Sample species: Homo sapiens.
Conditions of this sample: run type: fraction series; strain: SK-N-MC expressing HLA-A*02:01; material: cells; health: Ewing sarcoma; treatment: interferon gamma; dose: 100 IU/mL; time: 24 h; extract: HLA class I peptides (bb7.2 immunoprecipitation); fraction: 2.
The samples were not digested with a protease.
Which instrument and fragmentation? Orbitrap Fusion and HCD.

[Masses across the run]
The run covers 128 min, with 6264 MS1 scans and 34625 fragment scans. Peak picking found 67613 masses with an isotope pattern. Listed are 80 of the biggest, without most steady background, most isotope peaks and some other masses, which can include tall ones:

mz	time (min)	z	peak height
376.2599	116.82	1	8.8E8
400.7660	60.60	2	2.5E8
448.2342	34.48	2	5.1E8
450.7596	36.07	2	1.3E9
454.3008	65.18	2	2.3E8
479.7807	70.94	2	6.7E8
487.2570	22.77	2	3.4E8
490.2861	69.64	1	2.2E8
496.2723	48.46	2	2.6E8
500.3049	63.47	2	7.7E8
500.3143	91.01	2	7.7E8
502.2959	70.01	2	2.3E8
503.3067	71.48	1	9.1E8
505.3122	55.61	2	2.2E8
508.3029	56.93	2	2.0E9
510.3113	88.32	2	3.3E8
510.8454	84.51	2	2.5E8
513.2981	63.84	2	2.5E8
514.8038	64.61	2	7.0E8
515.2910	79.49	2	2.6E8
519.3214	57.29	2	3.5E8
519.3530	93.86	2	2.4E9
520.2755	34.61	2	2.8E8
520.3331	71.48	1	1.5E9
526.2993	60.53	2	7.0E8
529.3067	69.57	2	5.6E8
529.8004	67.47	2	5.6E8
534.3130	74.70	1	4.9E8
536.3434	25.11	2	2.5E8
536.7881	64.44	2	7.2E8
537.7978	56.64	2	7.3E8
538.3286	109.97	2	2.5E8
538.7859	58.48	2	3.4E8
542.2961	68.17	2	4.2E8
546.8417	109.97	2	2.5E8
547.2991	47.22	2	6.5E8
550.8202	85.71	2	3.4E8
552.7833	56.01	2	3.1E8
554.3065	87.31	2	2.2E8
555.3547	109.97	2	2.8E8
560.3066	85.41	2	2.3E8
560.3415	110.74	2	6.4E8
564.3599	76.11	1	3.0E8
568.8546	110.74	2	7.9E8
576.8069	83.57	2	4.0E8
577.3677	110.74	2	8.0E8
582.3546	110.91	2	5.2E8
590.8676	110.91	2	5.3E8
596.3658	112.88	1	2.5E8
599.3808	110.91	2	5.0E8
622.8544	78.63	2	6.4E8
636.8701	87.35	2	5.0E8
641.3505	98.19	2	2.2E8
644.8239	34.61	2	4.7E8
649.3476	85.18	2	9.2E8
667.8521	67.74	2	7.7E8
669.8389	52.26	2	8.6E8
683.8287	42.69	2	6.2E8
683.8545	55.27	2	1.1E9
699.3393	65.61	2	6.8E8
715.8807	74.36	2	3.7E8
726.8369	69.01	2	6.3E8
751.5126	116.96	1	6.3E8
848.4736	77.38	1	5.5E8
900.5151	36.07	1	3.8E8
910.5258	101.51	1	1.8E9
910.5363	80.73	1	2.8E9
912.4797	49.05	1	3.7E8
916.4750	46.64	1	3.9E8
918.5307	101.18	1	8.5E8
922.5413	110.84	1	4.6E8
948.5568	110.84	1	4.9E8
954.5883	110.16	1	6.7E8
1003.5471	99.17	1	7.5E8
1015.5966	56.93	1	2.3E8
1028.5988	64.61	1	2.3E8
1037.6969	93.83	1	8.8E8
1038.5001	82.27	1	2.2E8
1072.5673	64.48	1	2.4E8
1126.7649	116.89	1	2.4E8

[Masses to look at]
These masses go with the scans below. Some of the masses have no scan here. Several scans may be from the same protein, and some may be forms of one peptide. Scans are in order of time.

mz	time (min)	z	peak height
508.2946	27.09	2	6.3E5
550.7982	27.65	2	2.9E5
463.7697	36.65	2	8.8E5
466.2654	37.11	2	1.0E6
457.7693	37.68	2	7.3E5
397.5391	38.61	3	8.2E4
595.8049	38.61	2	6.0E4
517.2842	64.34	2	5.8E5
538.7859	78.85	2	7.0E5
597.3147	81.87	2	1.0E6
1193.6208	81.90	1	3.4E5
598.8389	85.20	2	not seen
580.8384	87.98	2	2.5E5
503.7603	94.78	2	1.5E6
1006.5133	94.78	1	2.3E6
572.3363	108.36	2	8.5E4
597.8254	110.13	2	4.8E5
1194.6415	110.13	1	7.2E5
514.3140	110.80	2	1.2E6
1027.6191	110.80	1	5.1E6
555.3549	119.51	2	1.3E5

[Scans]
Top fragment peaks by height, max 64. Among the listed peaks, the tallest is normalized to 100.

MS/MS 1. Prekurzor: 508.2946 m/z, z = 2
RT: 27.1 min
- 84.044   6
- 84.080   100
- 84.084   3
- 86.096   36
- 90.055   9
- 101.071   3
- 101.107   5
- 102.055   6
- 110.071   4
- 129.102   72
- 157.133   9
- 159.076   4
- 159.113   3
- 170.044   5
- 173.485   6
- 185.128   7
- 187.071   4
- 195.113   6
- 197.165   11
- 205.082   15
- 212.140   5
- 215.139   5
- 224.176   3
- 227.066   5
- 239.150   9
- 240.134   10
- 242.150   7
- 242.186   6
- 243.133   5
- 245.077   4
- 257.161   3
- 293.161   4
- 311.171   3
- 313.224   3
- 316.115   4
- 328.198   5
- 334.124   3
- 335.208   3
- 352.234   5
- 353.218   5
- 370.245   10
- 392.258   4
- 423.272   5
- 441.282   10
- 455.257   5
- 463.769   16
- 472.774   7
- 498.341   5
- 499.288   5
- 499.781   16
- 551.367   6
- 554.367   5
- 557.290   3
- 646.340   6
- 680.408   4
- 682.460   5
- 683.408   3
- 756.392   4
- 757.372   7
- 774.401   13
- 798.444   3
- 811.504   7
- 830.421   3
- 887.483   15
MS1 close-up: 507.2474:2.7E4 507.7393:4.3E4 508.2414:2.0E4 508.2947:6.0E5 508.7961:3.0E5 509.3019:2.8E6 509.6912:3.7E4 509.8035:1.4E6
What each peak is: y1 +A 90.055, y2 +D 205.082, y3 +E 334.124, y6 +KAL 646.340, y7 +Q 774.401, y8 +L 887.483, b2 +KL 242.186, b3 +Q 370.245, b4 +K 498.341, b6 +AL 682.460, b7 +E 811.504, b8^2 +D 463.769, y2-H2O 187.071, y3-H2O 316.115, y7-H2O 756.392, y7-NH3 757.372, b2-H2O 224.176, b3-H2O 352.234, b3-NH3 353.218, b5-H2O 551.367, b8-NH3^2 455.257, a1 101.107, p-H2O^2 499.288, p-NH3^2 499.781, int KAL 313.224, int QKA 328.198, int LQKA 441.282, imm E-H2O 84.044, imm K-NH3 84.080, imm L/I 86.096, imm Q 101.071, imm E 102.055
Likeliest peptide: KLQKALEDA
Confidence: very strong, 99%

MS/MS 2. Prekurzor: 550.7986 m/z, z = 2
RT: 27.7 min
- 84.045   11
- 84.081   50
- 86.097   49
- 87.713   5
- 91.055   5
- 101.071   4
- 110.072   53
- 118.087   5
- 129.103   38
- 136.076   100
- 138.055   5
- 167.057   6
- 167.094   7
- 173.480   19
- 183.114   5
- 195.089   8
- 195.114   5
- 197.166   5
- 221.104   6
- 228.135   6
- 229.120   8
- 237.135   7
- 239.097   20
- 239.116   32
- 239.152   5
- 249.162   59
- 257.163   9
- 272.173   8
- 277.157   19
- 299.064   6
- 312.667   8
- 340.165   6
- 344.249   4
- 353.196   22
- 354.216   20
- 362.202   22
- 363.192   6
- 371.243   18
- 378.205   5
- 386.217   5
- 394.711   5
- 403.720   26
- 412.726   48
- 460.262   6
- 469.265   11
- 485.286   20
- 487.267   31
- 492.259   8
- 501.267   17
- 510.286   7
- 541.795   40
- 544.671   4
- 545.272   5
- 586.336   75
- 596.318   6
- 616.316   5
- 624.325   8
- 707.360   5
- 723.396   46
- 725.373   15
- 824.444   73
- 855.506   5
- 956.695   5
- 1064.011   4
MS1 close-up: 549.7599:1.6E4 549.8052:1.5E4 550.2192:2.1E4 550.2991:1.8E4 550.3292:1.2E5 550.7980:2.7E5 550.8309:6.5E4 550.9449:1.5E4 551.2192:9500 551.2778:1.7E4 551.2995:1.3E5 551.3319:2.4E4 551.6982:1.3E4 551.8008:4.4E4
What each peak is: y1 +V 118.087, y3 +PR 371.243, y4 +N 485.286, y5 +T 586.336, y6 +H 723.396, y6^2 362.202, y7 +T 824.444, y7^2 412.726, y8^2 +L 469.265, b2 +YL 277.157, b3 +T 378.205, b5 +HT 616.316, b8^2 +NPR 492.259, y2-NH3 257.163, y3-NH3 354.216, y6-H2O^2 353.196, y7-H2O^2 403.720, y8-H2O^2 460.262, a2 249.162, p-H2O^2 541.795, int TH-H2O 221.104, int TH 239.116, int THT 340.165, imm L/I 86.097, imm H 110.072, imm Y 136.076
Likeliest peptide: YLTHTNPRV
Confidence: very strong, 99%

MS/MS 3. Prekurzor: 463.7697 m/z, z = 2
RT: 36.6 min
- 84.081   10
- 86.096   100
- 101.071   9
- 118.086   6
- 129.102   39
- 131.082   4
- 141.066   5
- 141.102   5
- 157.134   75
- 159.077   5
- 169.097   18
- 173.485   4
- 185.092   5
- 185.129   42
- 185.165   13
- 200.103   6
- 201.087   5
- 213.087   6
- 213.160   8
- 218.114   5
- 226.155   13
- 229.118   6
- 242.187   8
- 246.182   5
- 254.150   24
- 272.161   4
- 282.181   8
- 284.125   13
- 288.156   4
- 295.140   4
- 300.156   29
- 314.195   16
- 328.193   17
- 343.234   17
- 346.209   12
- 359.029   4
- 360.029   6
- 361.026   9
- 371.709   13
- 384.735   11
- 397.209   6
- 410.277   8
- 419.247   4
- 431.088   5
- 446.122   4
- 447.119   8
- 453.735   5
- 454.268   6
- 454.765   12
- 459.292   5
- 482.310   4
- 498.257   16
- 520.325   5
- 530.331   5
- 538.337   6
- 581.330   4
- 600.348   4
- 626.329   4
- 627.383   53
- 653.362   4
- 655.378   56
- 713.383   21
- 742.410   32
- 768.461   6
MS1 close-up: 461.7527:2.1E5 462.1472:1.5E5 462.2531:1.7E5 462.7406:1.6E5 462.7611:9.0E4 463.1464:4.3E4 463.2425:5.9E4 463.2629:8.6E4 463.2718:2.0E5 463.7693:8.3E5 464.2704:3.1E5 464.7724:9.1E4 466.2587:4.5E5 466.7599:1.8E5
What each peak is: y2 +QA 218.114, y3 +K 346.209, y4 +L 459.292, y5 +A 530.331, y6 +P 627.383, y6^2 314.195, y7 +D 742.410, y7^2 371.709, b2 +AL 185.129, b3 +D 300.156, b4 +P 397.209, b6 +AL 581.330, b8^2 +KQ 419.247, y2-H2O 200.103, y2-NH3 201.087, a2 157.134, a3 272.161, p-H2O^2 454.765, int PA-CO 141.102, int PA 169.097, int DP-CO 185.092, int DP 213.087, int LD 229.118, int LK 242.187, int PAL 282.181, int DPA 284.125, int PALK 410.277, int PALKQ 538.337, imm K-NH3 84.081, imm L/I 86.096, imm Q 101.071
Likeliest peptide: ALDPALKQA
Confidence: very strong, 99%

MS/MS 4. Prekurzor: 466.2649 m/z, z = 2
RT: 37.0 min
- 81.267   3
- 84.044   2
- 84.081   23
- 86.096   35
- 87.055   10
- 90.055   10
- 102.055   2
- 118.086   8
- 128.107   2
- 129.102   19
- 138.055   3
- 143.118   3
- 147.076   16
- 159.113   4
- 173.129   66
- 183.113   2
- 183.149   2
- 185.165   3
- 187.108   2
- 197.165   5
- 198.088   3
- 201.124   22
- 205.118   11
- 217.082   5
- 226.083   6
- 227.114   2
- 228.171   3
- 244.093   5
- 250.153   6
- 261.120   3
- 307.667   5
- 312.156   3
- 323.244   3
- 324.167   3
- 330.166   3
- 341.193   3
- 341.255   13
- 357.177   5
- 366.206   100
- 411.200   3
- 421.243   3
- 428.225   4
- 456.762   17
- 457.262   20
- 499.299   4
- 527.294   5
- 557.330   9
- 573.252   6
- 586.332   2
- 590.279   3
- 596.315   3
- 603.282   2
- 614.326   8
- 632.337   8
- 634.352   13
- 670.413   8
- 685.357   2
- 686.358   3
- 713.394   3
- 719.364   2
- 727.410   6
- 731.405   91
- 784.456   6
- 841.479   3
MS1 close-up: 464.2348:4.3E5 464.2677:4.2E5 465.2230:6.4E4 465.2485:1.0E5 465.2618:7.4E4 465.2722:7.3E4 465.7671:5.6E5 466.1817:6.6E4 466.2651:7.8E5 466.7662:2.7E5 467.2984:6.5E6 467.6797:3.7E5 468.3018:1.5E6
What each peak is: y1 +V 118.086, y2 +S 205.118, y6 634.352, y7 +P 731.405, y7^2 366.206, b2 +SL 201.124, b7 727.410, y2-H2O 187.108, y7-H2O 713.394, b2-H2O 183.113, a2 173.129, p-H2O^2 457.262, int PSR 341.193, int PSRS 428.225, int PSRSV 527.294, int PSRSVS 614.326, imm L/I 86.096
Likeliest peptide: SLPSRSVSV
Confidence: strong, 95%

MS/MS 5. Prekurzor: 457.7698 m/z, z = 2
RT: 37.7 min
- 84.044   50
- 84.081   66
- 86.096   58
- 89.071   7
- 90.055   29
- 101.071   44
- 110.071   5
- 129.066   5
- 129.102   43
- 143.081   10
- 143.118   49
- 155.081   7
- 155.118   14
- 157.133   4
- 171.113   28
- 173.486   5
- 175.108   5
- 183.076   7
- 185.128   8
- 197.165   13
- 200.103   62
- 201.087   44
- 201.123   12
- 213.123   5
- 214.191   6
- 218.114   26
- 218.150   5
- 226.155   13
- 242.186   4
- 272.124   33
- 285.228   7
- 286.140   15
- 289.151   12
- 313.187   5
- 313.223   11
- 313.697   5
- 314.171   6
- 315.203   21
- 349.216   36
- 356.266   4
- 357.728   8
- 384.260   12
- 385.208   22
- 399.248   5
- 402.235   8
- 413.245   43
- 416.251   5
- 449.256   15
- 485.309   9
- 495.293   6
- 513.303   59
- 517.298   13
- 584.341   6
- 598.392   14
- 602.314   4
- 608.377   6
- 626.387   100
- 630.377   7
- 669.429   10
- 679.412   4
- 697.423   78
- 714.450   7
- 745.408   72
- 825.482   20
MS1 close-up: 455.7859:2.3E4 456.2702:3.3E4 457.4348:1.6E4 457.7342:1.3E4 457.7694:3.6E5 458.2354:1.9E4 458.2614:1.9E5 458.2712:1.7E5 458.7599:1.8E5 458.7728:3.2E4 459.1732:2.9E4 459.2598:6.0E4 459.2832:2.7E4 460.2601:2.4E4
What each peak is: y1 +A 90.055, y2 +Q 218.114, y3 +A 289.151, y4 +I 402.235, y6 +AE 602.314, b2 +KI 242.186, b3 +A 313.223, b4 +A 384.260, b5 +E 513.303, b6 +I 626.387, b6^2 313.697, b7 +A 697.423, b7^2 349.216, b8 +Q 825.482, b8^2 413.245, y2-H2O 200.103, y2-NH3 201.087, y3-NH3 272.124, y4-NH3 385.208, b5-H2O 495.293, b6-H2O 608.377, b7-H2O 679.412, a2 214.191, a3 285.228, a4 356.266, a5 485.309, a6 598.392, a7 669.429, p-NH3^2 449.256, int AA 143.081, int IA-CO 157.133, int IA 185.128, int IAQ 313.187, int AEI 314.171, imm E-H2O 84.044, imm K-NH3 84.081, imm L/I 86.096, imm Q 101.071
Likeliest peptide: KIAAEIAQA
Confidence: very strong, 99%
Likely interfering peptide: AVDITTPKA (2+, m/z 458.26): b2 171.113, y2 218.150, b3 286.140, y3 315.203, y4 416.251, y5 517.298, y6 630.377, y7 745.408

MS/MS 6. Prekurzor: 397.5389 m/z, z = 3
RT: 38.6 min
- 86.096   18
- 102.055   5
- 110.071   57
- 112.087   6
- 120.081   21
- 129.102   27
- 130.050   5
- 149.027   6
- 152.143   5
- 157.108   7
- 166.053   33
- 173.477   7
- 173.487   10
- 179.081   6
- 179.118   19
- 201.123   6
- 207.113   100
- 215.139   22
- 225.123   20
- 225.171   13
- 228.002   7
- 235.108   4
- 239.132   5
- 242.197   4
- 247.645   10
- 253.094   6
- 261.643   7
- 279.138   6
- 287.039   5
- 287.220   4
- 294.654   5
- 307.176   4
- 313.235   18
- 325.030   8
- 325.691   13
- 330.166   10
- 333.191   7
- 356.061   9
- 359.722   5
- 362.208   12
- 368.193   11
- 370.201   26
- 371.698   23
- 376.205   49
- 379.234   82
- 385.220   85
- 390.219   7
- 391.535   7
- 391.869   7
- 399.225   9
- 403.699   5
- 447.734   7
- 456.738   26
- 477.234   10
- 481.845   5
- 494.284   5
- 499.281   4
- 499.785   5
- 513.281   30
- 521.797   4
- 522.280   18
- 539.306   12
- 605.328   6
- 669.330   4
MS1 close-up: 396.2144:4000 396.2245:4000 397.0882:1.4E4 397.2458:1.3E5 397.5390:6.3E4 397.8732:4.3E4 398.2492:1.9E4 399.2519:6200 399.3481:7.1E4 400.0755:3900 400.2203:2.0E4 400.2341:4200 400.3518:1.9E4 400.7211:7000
What each peak is: y1 +M(ox) 166.053, y2 +L 279.138, y5 +KFD 669.330, y6^2 +H 403.699, b3 +RLD 385.220, b4 +H 522.280, b4^2 261.643, b5^2 +K 325.691, b6^2 +F 399.225, b7^2 +D 456.738, b8^2 +L 513.281, y1-CH4SO 102.055, y2-CH4SO 215.139, y3-CH4SO 330.166, y4-CH4SO 477.234, y5-CH4SO 605.328, y6-CH4SO^2 371.698, b3-NH3 368.193, b6-H2O^2 390.219, b7-H2O^2 447.734, a2 242.197, a4 494.284, p-CH4SO^3 376.205, p-H2O^3 391.535, imm L/I 86.096, imm H 110.071, imm R-NH3 112.087, imm F 120.081, p-H2O^3+i 391.869
Likeliest peptide: RLDHKFDLM(ox)
Confidence: very strong, 99%

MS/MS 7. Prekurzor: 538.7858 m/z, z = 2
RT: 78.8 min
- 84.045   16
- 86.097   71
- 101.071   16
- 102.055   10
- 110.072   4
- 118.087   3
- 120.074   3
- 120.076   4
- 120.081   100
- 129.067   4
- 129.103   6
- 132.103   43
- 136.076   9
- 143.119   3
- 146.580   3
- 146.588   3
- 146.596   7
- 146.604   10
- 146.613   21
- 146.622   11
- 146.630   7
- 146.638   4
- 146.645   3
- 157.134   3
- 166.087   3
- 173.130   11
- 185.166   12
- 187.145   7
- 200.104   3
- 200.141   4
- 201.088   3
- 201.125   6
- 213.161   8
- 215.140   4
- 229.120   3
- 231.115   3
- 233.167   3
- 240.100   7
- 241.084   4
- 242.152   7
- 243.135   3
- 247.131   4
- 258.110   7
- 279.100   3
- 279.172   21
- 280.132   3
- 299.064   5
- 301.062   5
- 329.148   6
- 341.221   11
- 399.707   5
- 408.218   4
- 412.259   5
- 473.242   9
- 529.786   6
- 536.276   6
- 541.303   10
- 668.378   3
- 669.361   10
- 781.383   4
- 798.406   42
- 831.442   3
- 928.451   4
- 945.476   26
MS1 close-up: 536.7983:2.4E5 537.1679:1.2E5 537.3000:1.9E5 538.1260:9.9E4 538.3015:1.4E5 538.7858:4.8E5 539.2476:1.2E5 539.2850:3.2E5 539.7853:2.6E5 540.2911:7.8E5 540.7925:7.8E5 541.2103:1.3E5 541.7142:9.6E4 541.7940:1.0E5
What each peak is: y1 +L 132.103, y2 +F 279.172, y3 +E 408.218, y4 +Q 536.276, b2 +VL 213.161, b3 +Q 341.221, b4 +A 412.259, b5 +E 541.303, b6 +Q 669.361, b7 +E 798.406, b8 +F 945.476, b7-NH3 781.383, b8-NH3 928.451, a2 185.166, p-H2O^2 529.786, int QA 200.104, int AE 201.088, int EQ-H2O 240.100, int LQ 242.152, int EQ 258.110, int QAE 329.148, imm E-H2O 84.045, imm L/I 86.097, imm Q 101.071, imm E 102.055, imm F 120.081
Likeliest peptide: VLQAEQEFL
Confidence: very strong, 99%

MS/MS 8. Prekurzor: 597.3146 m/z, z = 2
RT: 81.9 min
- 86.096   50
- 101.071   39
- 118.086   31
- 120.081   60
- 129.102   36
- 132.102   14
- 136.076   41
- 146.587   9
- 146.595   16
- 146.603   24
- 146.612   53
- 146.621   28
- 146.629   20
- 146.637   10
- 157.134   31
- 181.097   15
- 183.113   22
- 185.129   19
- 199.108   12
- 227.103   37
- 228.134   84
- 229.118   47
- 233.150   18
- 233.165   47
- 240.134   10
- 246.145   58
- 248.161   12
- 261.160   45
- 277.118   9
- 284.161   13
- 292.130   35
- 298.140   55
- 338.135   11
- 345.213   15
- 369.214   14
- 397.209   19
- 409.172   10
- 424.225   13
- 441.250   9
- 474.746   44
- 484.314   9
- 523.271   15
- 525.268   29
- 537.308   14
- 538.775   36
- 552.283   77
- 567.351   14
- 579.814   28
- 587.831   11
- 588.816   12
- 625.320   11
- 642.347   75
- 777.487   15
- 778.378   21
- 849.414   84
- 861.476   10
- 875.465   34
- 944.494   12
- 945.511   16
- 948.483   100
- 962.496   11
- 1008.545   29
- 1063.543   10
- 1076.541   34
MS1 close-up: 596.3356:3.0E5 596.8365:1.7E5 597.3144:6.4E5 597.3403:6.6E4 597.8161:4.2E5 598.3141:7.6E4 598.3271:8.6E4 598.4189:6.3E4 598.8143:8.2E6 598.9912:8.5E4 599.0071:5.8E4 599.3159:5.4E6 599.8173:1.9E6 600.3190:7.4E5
What each peak is: y1 +V 118.086, y2 +Q 246.145, y3 +V 345.213, y6 +PEA 642.347, b2 +FL 261.160, b3 +Y 424.225, b4 +Q 552.283, b6 +PE 778.378, b7 +A 849.414, b8 +V 948.483, b9 +Q 1076.541, y2-H2O 228.134, y2-NH3 229.118, y6-NH3 625.320, a2 233.165, int PE-CO 199.108, int PE 227.103, int YQ 292.130, int PEA 298.140, int PEAV 397.209, int PEAVQ 525.268, imm L/I 86.096, imm Q 101.071, imm F 120.081, imm Y 136.076
Likeliest peptide: FLYQPEAVQV
Confidence: very strong, 99%

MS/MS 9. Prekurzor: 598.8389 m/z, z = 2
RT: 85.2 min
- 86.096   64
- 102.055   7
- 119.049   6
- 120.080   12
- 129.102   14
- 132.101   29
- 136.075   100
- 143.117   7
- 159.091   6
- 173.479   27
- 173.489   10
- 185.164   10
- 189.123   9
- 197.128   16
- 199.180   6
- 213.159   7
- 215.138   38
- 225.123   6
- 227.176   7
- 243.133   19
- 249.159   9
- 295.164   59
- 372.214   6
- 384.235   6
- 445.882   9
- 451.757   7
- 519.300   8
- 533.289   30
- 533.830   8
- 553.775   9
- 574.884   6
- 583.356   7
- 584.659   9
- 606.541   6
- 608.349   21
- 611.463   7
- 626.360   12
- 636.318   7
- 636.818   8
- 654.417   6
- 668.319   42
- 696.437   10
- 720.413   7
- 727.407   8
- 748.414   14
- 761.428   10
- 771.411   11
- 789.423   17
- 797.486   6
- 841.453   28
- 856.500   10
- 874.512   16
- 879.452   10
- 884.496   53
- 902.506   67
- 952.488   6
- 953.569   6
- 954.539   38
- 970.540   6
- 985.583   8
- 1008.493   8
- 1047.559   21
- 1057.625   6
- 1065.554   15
What each peak is: y1 +L 132.101, y2 +Y 295.164, y5 +RYL 727.407, y6 +N 841.453, y7 +L 954.539, b2 +EL 243.133, b5 +LNR 626.360, b6 +Y 789.423, b7 +L 902.506, b7^2 451.757, b8^2 +Y 533.289, b2-H2O 225.123, b5-H2O 608.349, b6-H2O 771.411, b7-H2O 884.496, b8-H2O 1047.559, a1 102.055, a2 215.138, a6 761.428, a7 874.512, int LL-CO 199.180, int LL 227.176, int LNR 384.235, imm L/I 86.096, imm Y 136.075
Likeliest peptide: ELLNRYLYL
Confidence: very strong, 99%

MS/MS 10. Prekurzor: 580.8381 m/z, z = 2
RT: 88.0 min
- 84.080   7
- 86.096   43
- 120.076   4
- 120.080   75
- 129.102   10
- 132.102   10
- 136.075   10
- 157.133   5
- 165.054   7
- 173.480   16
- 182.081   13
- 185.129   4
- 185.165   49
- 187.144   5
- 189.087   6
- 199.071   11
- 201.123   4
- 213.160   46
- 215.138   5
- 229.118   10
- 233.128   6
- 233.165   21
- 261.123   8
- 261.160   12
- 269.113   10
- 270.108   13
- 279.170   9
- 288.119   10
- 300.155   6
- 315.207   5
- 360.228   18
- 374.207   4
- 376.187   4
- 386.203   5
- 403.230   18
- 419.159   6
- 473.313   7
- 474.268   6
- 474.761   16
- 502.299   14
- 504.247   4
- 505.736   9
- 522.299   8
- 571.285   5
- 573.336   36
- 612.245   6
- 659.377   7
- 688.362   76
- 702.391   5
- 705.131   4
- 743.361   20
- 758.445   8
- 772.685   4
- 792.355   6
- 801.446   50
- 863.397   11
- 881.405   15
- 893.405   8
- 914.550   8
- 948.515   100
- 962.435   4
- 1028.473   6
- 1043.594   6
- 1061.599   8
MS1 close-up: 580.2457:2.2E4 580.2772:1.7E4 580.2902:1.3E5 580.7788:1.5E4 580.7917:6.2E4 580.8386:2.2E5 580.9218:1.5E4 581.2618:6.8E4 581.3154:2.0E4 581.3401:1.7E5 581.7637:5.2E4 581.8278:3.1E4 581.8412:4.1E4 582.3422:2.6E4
What each peak is: y3 +REV 403.230, y4 +V 502.299, y5 +A 573.336, y6 +D 688.362, y7 +L 801.446, y8 +F 948.515, y8^2 474.761, y9 +L 1061.599, b2 +VL 213.160, b3 +F 360.228, b4 +L 473.313, b6 +DA 659.377, b7 +V 758.445, b8 +R 914.550, b9 +E 1043.594, b9^2 522.299, y2-H2O 229.118, y3-NH3 386.203, a2 185.165, int LF-CO 233.165, int LF 261.160, int LDA 300.155, int FLD 376.187, imm L/I 86.096, imm F 120.080
Likeliest peptide: VLFLDAVREV
Confidence: very strong, 99%

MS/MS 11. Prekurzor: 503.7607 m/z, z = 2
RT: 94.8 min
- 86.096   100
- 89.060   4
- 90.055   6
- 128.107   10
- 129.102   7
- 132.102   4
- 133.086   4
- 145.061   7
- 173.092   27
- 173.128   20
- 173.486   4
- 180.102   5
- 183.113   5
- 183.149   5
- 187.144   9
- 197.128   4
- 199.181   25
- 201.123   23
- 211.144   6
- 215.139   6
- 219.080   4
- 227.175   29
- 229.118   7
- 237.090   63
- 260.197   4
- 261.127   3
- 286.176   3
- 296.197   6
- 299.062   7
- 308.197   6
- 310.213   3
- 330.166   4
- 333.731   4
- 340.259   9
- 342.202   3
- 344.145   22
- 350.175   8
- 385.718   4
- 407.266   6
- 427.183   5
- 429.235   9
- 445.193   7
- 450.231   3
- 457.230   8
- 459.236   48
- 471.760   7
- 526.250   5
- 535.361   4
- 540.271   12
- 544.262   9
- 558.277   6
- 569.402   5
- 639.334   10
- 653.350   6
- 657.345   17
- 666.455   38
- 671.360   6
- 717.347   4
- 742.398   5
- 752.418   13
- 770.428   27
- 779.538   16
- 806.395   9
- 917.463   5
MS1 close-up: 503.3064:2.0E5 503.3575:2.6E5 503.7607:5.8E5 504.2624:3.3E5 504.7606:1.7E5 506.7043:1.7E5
What each peak is: y1 +A 90.055, y2 +M(ox) 237.090, y3 +I 350.175, y7 806.395, b2 +VT 201.123, b4 +LD 429.235, b5 +D 544.262, b6 +L 657.345, b7 +I 770.428, b8 +M(ox) 917.463, y2-CH4SO 173.092, y2-H2O 219.080, y3-CH4SO 286.176, y7-CH4SO 742.398, b2-H2O 183.113, b3-H2O 296.197, b5-H2O 526.250, b6-H2O 639.334, b7-H2O 752.418, a2 173.128, p-CH4SO^2 471.760, int TL-CO 187.144, int TL-H2O 197.128, int LI-CO 199.181, int TL 215.139, int LI 227.175, int LD 229.118, int IM(ox) 261.127, int TLD 330.166, int DLI 342.202, int LDD 344.145, int TLDD 445.193, int LDDL 457.230, imm L/I 86.096
Likeliest peptide: VTLDDLIM(ox)A
Confidence: very strong, 99%

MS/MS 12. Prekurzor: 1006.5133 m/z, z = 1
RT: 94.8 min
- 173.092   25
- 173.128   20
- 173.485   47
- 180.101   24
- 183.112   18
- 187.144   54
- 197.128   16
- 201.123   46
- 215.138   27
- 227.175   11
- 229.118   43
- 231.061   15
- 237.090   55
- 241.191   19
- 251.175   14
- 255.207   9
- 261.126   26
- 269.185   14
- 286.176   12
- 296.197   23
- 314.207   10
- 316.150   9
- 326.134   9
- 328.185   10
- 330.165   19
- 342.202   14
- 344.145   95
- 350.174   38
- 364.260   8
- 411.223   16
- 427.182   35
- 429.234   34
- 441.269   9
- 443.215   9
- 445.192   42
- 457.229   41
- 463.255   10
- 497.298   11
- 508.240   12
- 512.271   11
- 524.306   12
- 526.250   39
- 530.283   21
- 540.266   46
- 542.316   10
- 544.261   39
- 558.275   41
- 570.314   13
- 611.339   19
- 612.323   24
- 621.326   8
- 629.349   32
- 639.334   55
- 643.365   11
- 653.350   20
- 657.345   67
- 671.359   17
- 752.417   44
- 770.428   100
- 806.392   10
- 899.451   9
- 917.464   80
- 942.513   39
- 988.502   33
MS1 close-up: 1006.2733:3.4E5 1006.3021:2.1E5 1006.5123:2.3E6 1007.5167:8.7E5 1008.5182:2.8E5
Same neutral mass as scan 11, in a different charge state and at about the same time. Recurring here: that scan's b4, b5, b6, b7, b8, y2, y3 and y7.
What each peak is: y2 +M(ox)A 237.090, y3 +I 350.174, y4 +L 463.255, y7 +LDD 806.392, b2 +VT 201.123, b3 +L 314.207, b4 +D 429.234, b5 +D 544.261, b6 +L 657.345, b7 +I 770.428, b8 +M(ox) 917.464, y2-CH4SO 173.092, y3-CH4SO 286.176, b4-H2O 411.223, b5-H2O 526.250, b6-H2O 639.334, b7-H2O 752.417, b8-H2O 899.451, a2 173.128, a6 629.349, p-CH4SO 942.513, p-H2O 988.502, int TL-CO 187.144, int TL-H2O 197.128, int TL 215.138, int LI 227.175, int LD 229.118, int DD 231.061, int IM(ox) 261.126, int TLD 330.165, int DLI 342.202, int LDD 344.145, int TLDD 445.192, int LDDL 457.229
Likeliest peptide: VTLDDLIM(ox)A
Confidence: strong, 95%

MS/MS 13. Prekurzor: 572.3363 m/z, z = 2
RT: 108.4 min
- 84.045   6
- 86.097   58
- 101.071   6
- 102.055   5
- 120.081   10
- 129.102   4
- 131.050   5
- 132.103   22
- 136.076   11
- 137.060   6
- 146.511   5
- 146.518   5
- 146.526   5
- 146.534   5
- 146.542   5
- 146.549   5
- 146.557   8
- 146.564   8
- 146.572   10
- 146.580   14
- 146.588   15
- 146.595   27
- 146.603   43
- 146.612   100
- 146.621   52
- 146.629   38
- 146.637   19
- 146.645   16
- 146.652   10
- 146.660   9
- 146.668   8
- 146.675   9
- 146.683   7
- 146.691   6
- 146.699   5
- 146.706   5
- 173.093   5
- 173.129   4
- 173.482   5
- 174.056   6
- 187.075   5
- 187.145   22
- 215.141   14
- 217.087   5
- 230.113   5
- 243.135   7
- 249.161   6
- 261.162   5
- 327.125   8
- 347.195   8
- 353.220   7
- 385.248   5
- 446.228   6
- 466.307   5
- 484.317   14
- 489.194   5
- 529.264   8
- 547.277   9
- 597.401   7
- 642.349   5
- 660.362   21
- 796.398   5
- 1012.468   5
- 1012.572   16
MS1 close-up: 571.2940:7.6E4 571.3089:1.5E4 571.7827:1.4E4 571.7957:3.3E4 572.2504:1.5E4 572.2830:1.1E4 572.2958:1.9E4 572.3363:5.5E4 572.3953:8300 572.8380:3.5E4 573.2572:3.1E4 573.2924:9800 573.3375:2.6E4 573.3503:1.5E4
What each peak is: y1 +L 132.103, y4 +QGE 446.228, y5 +T 547.277, y6 +L 660.362, b2 +TL 215.141, b4 +LG 385.248, b5 +V 484.317, b6 +L 597.401, b10 1012.572, y2-H2O 243.135, y5-H2O 529.264, y6-H2O 642.349, b5-H2O 466.307, a2 187.145, imm E-H2O 84.045, imm L/I 86.097, imm Q 101.071, imm E 102.055
Likeliest peptide: TLLGVLTQGEL
Confidence: very strong, 99%

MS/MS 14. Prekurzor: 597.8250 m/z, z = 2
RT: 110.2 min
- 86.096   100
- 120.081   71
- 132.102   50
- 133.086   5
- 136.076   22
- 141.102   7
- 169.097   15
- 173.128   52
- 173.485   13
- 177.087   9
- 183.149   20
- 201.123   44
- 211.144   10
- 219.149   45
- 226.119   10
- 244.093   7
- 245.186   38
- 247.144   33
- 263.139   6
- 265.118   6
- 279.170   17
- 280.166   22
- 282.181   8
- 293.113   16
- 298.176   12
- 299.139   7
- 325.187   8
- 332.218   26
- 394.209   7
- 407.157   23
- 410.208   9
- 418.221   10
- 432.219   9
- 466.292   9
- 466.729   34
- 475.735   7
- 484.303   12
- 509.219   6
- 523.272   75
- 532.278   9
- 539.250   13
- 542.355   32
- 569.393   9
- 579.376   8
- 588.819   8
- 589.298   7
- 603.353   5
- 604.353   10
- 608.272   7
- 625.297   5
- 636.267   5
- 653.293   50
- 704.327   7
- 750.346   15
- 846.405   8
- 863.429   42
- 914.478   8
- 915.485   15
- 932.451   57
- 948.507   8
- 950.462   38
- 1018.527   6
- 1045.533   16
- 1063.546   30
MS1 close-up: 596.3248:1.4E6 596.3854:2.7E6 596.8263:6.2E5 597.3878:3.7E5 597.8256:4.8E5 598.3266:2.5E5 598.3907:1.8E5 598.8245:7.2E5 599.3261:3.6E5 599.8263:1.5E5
What each peak is: y1 +L 132.102, y2 +L 245.186, y3 +S 332.218, y5 +PI 542.355, y8 +YEN 948.507, b2 +FV 247.144, b3 +Y 410.208, b4 +E 539.250, b5 +N 653.293, b6 +P 750.346, b7 +I 863.429, b8 +S 950.462, b9 +L 1063.546, b5-NH3 636.267, b7-NH3 846.405, b8-H2O 932.451, b9-H2O 1045.533, a2 219.149, a5 625.297, p-H2O^2 588.819, int IS-CO 173.128, int PI-CO 183.149, int IS 201.123, int PI 211.144, int EN 244.093, int VY 263.139, int YE-CO 265.118, int PIS-H2O 280.166, int YE 293.113, int PIS 298.176, int NPI 325.187, int YEN 407.157, imm L/I 86.096, imm F 120.081, imm Y 136.076
Likeliest peptide: FVYENPISLL
Confidence: very strong, 99%

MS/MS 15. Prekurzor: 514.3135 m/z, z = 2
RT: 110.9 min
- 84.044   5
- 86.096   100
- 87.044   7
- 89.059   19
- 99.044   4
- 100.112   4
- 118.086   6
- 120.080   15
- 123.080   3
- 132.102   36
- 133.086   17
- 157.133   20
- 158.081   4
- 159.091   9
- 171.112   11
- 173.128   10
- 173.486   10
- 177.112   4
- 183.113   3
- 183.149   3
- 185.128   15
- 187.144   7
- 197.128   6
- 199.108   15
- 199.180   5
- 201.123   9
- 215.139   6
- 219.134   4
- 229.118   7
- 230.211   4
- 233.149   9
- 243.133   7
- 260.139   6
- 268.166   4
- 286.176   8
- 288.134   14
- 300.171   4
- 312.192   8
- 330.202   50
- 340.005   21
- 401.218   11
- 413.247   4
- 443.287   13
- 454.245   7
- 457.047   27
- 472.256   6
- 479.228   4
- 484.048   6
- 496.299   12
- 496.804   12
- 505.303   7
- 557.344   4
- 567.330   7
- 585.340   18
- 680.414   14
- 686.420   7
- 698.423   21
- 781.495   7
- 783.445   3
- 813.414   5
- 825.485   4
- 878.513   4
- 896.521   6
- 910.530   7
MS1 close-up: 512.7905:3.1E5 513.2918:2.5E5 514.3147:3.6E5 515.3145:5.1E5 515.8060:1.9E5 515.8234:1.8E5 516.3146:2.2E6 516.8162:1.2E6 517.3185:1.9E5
What each peak is: y1 +L 132.102, y2 +T 233.149, y3 +P 330.202, y4 +I 443.287, b2 +AL 185.128, b3 +T 286.176, b4 +W 472.256, b5 +L 585.340, b6 +I 698.423, b8 +PT 896.521, y2-H2O 215.139, y3-H2O 312.192, y7-H2O 825.485, b3-H2O 268.166, b4-H2O 454.245, b5-H2O 567.330, b6-H2O 680.414, b8-H2O 878.513, a2 157.133, a5 557.344, p-H2O^2 505.303, int PT-CO 171.112, int PT 199.108, int TW-CO 260.139, int TW 288.134, int WL 300.171, int LTW 401.218, imm L/I 86.096, imm W 159.091
Likeliest peptide: ALTWLIPTL
Confidence: very strong, 99%

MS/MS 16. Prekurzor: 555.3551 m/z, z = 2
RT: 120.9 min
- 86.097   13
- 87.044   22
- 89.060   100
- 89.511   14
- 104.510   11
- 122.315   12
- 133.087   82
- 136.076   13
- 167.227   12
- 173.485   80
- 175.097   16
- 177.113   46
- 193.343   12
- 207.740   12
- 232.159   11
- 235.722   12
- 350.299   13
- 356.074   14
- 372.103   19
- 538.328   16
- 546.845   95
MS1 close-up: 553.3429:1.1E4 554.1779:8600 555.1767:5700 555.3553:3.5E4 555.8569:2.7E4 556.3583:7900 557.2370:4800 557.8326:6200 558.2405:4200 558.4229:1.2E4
What each peak is: no ion series assigned
Likeliest peptide: not identified

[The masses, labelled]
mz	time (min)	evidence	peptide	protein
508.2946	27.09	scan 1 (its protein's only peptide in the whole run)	KLQKALEDA	PPM1G (rests on one peptide)
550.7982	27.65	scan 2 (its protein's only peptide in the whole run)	YLTHTNPRV	MTO1 (rests on one peptide)
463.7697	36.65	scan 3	ALDPALKQA	CUX1
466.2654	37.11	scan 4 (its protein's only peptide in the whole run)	SLPSRSVSV	ATG2B (rests on one peptide)
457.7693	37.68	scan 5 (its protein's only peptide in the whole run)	KIAAEIAQA	SMARCE1 (rests on one peptide)
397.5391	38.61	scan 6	RLDHKFDLM(ox)	TUBA1A (or a close relative)
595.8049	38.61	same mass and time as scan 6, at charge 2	RLDHKFDLM(ox)	TUBA1A (or a close relative)
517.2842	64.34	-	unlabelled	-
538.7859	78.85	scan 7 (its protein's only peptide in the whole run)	VLQAEQEFL	TSR3 (rests on one peptide)
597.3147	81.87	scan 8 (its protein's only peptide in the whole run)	FLYQPEAVQV	TMCO6 (rests on one peptide)
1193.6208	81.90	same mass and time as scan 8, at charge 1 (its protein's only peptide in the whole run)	FLYQPEAVQV	TMCO6 (rests on one peptide)
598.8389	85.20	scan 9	ELLNRYLYL	CPSF1
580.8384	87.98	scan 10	VLFLDAVREV	BCAP29
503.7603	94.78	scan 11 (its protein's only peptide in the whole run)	VTLDDLIM(ox)A	PSMC1 (rests on one peptide)
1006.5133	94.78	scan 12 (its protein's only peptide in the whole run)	VTLDDLIM(ox)A	PSMC1 (rests on one peptide)
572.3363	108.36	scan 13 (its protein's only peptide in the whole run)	TLLGVLTQGEL	GTPBP2 (rests on one peptide)
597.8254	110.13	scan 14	FVYENPISLL	RHBDD2
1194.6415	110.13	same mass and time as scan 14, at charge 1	FVYENPISLL	RHBDD2
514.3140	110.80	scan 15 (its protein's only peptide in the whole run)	ALTWLIPTL	GATAD1 (rests on one peptide)
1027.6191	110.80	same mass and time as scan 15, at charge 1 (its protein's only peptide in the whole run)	ALTWLIPTL	GATAD1 (rests on one peptide)
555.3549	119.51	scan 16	unlabelled	-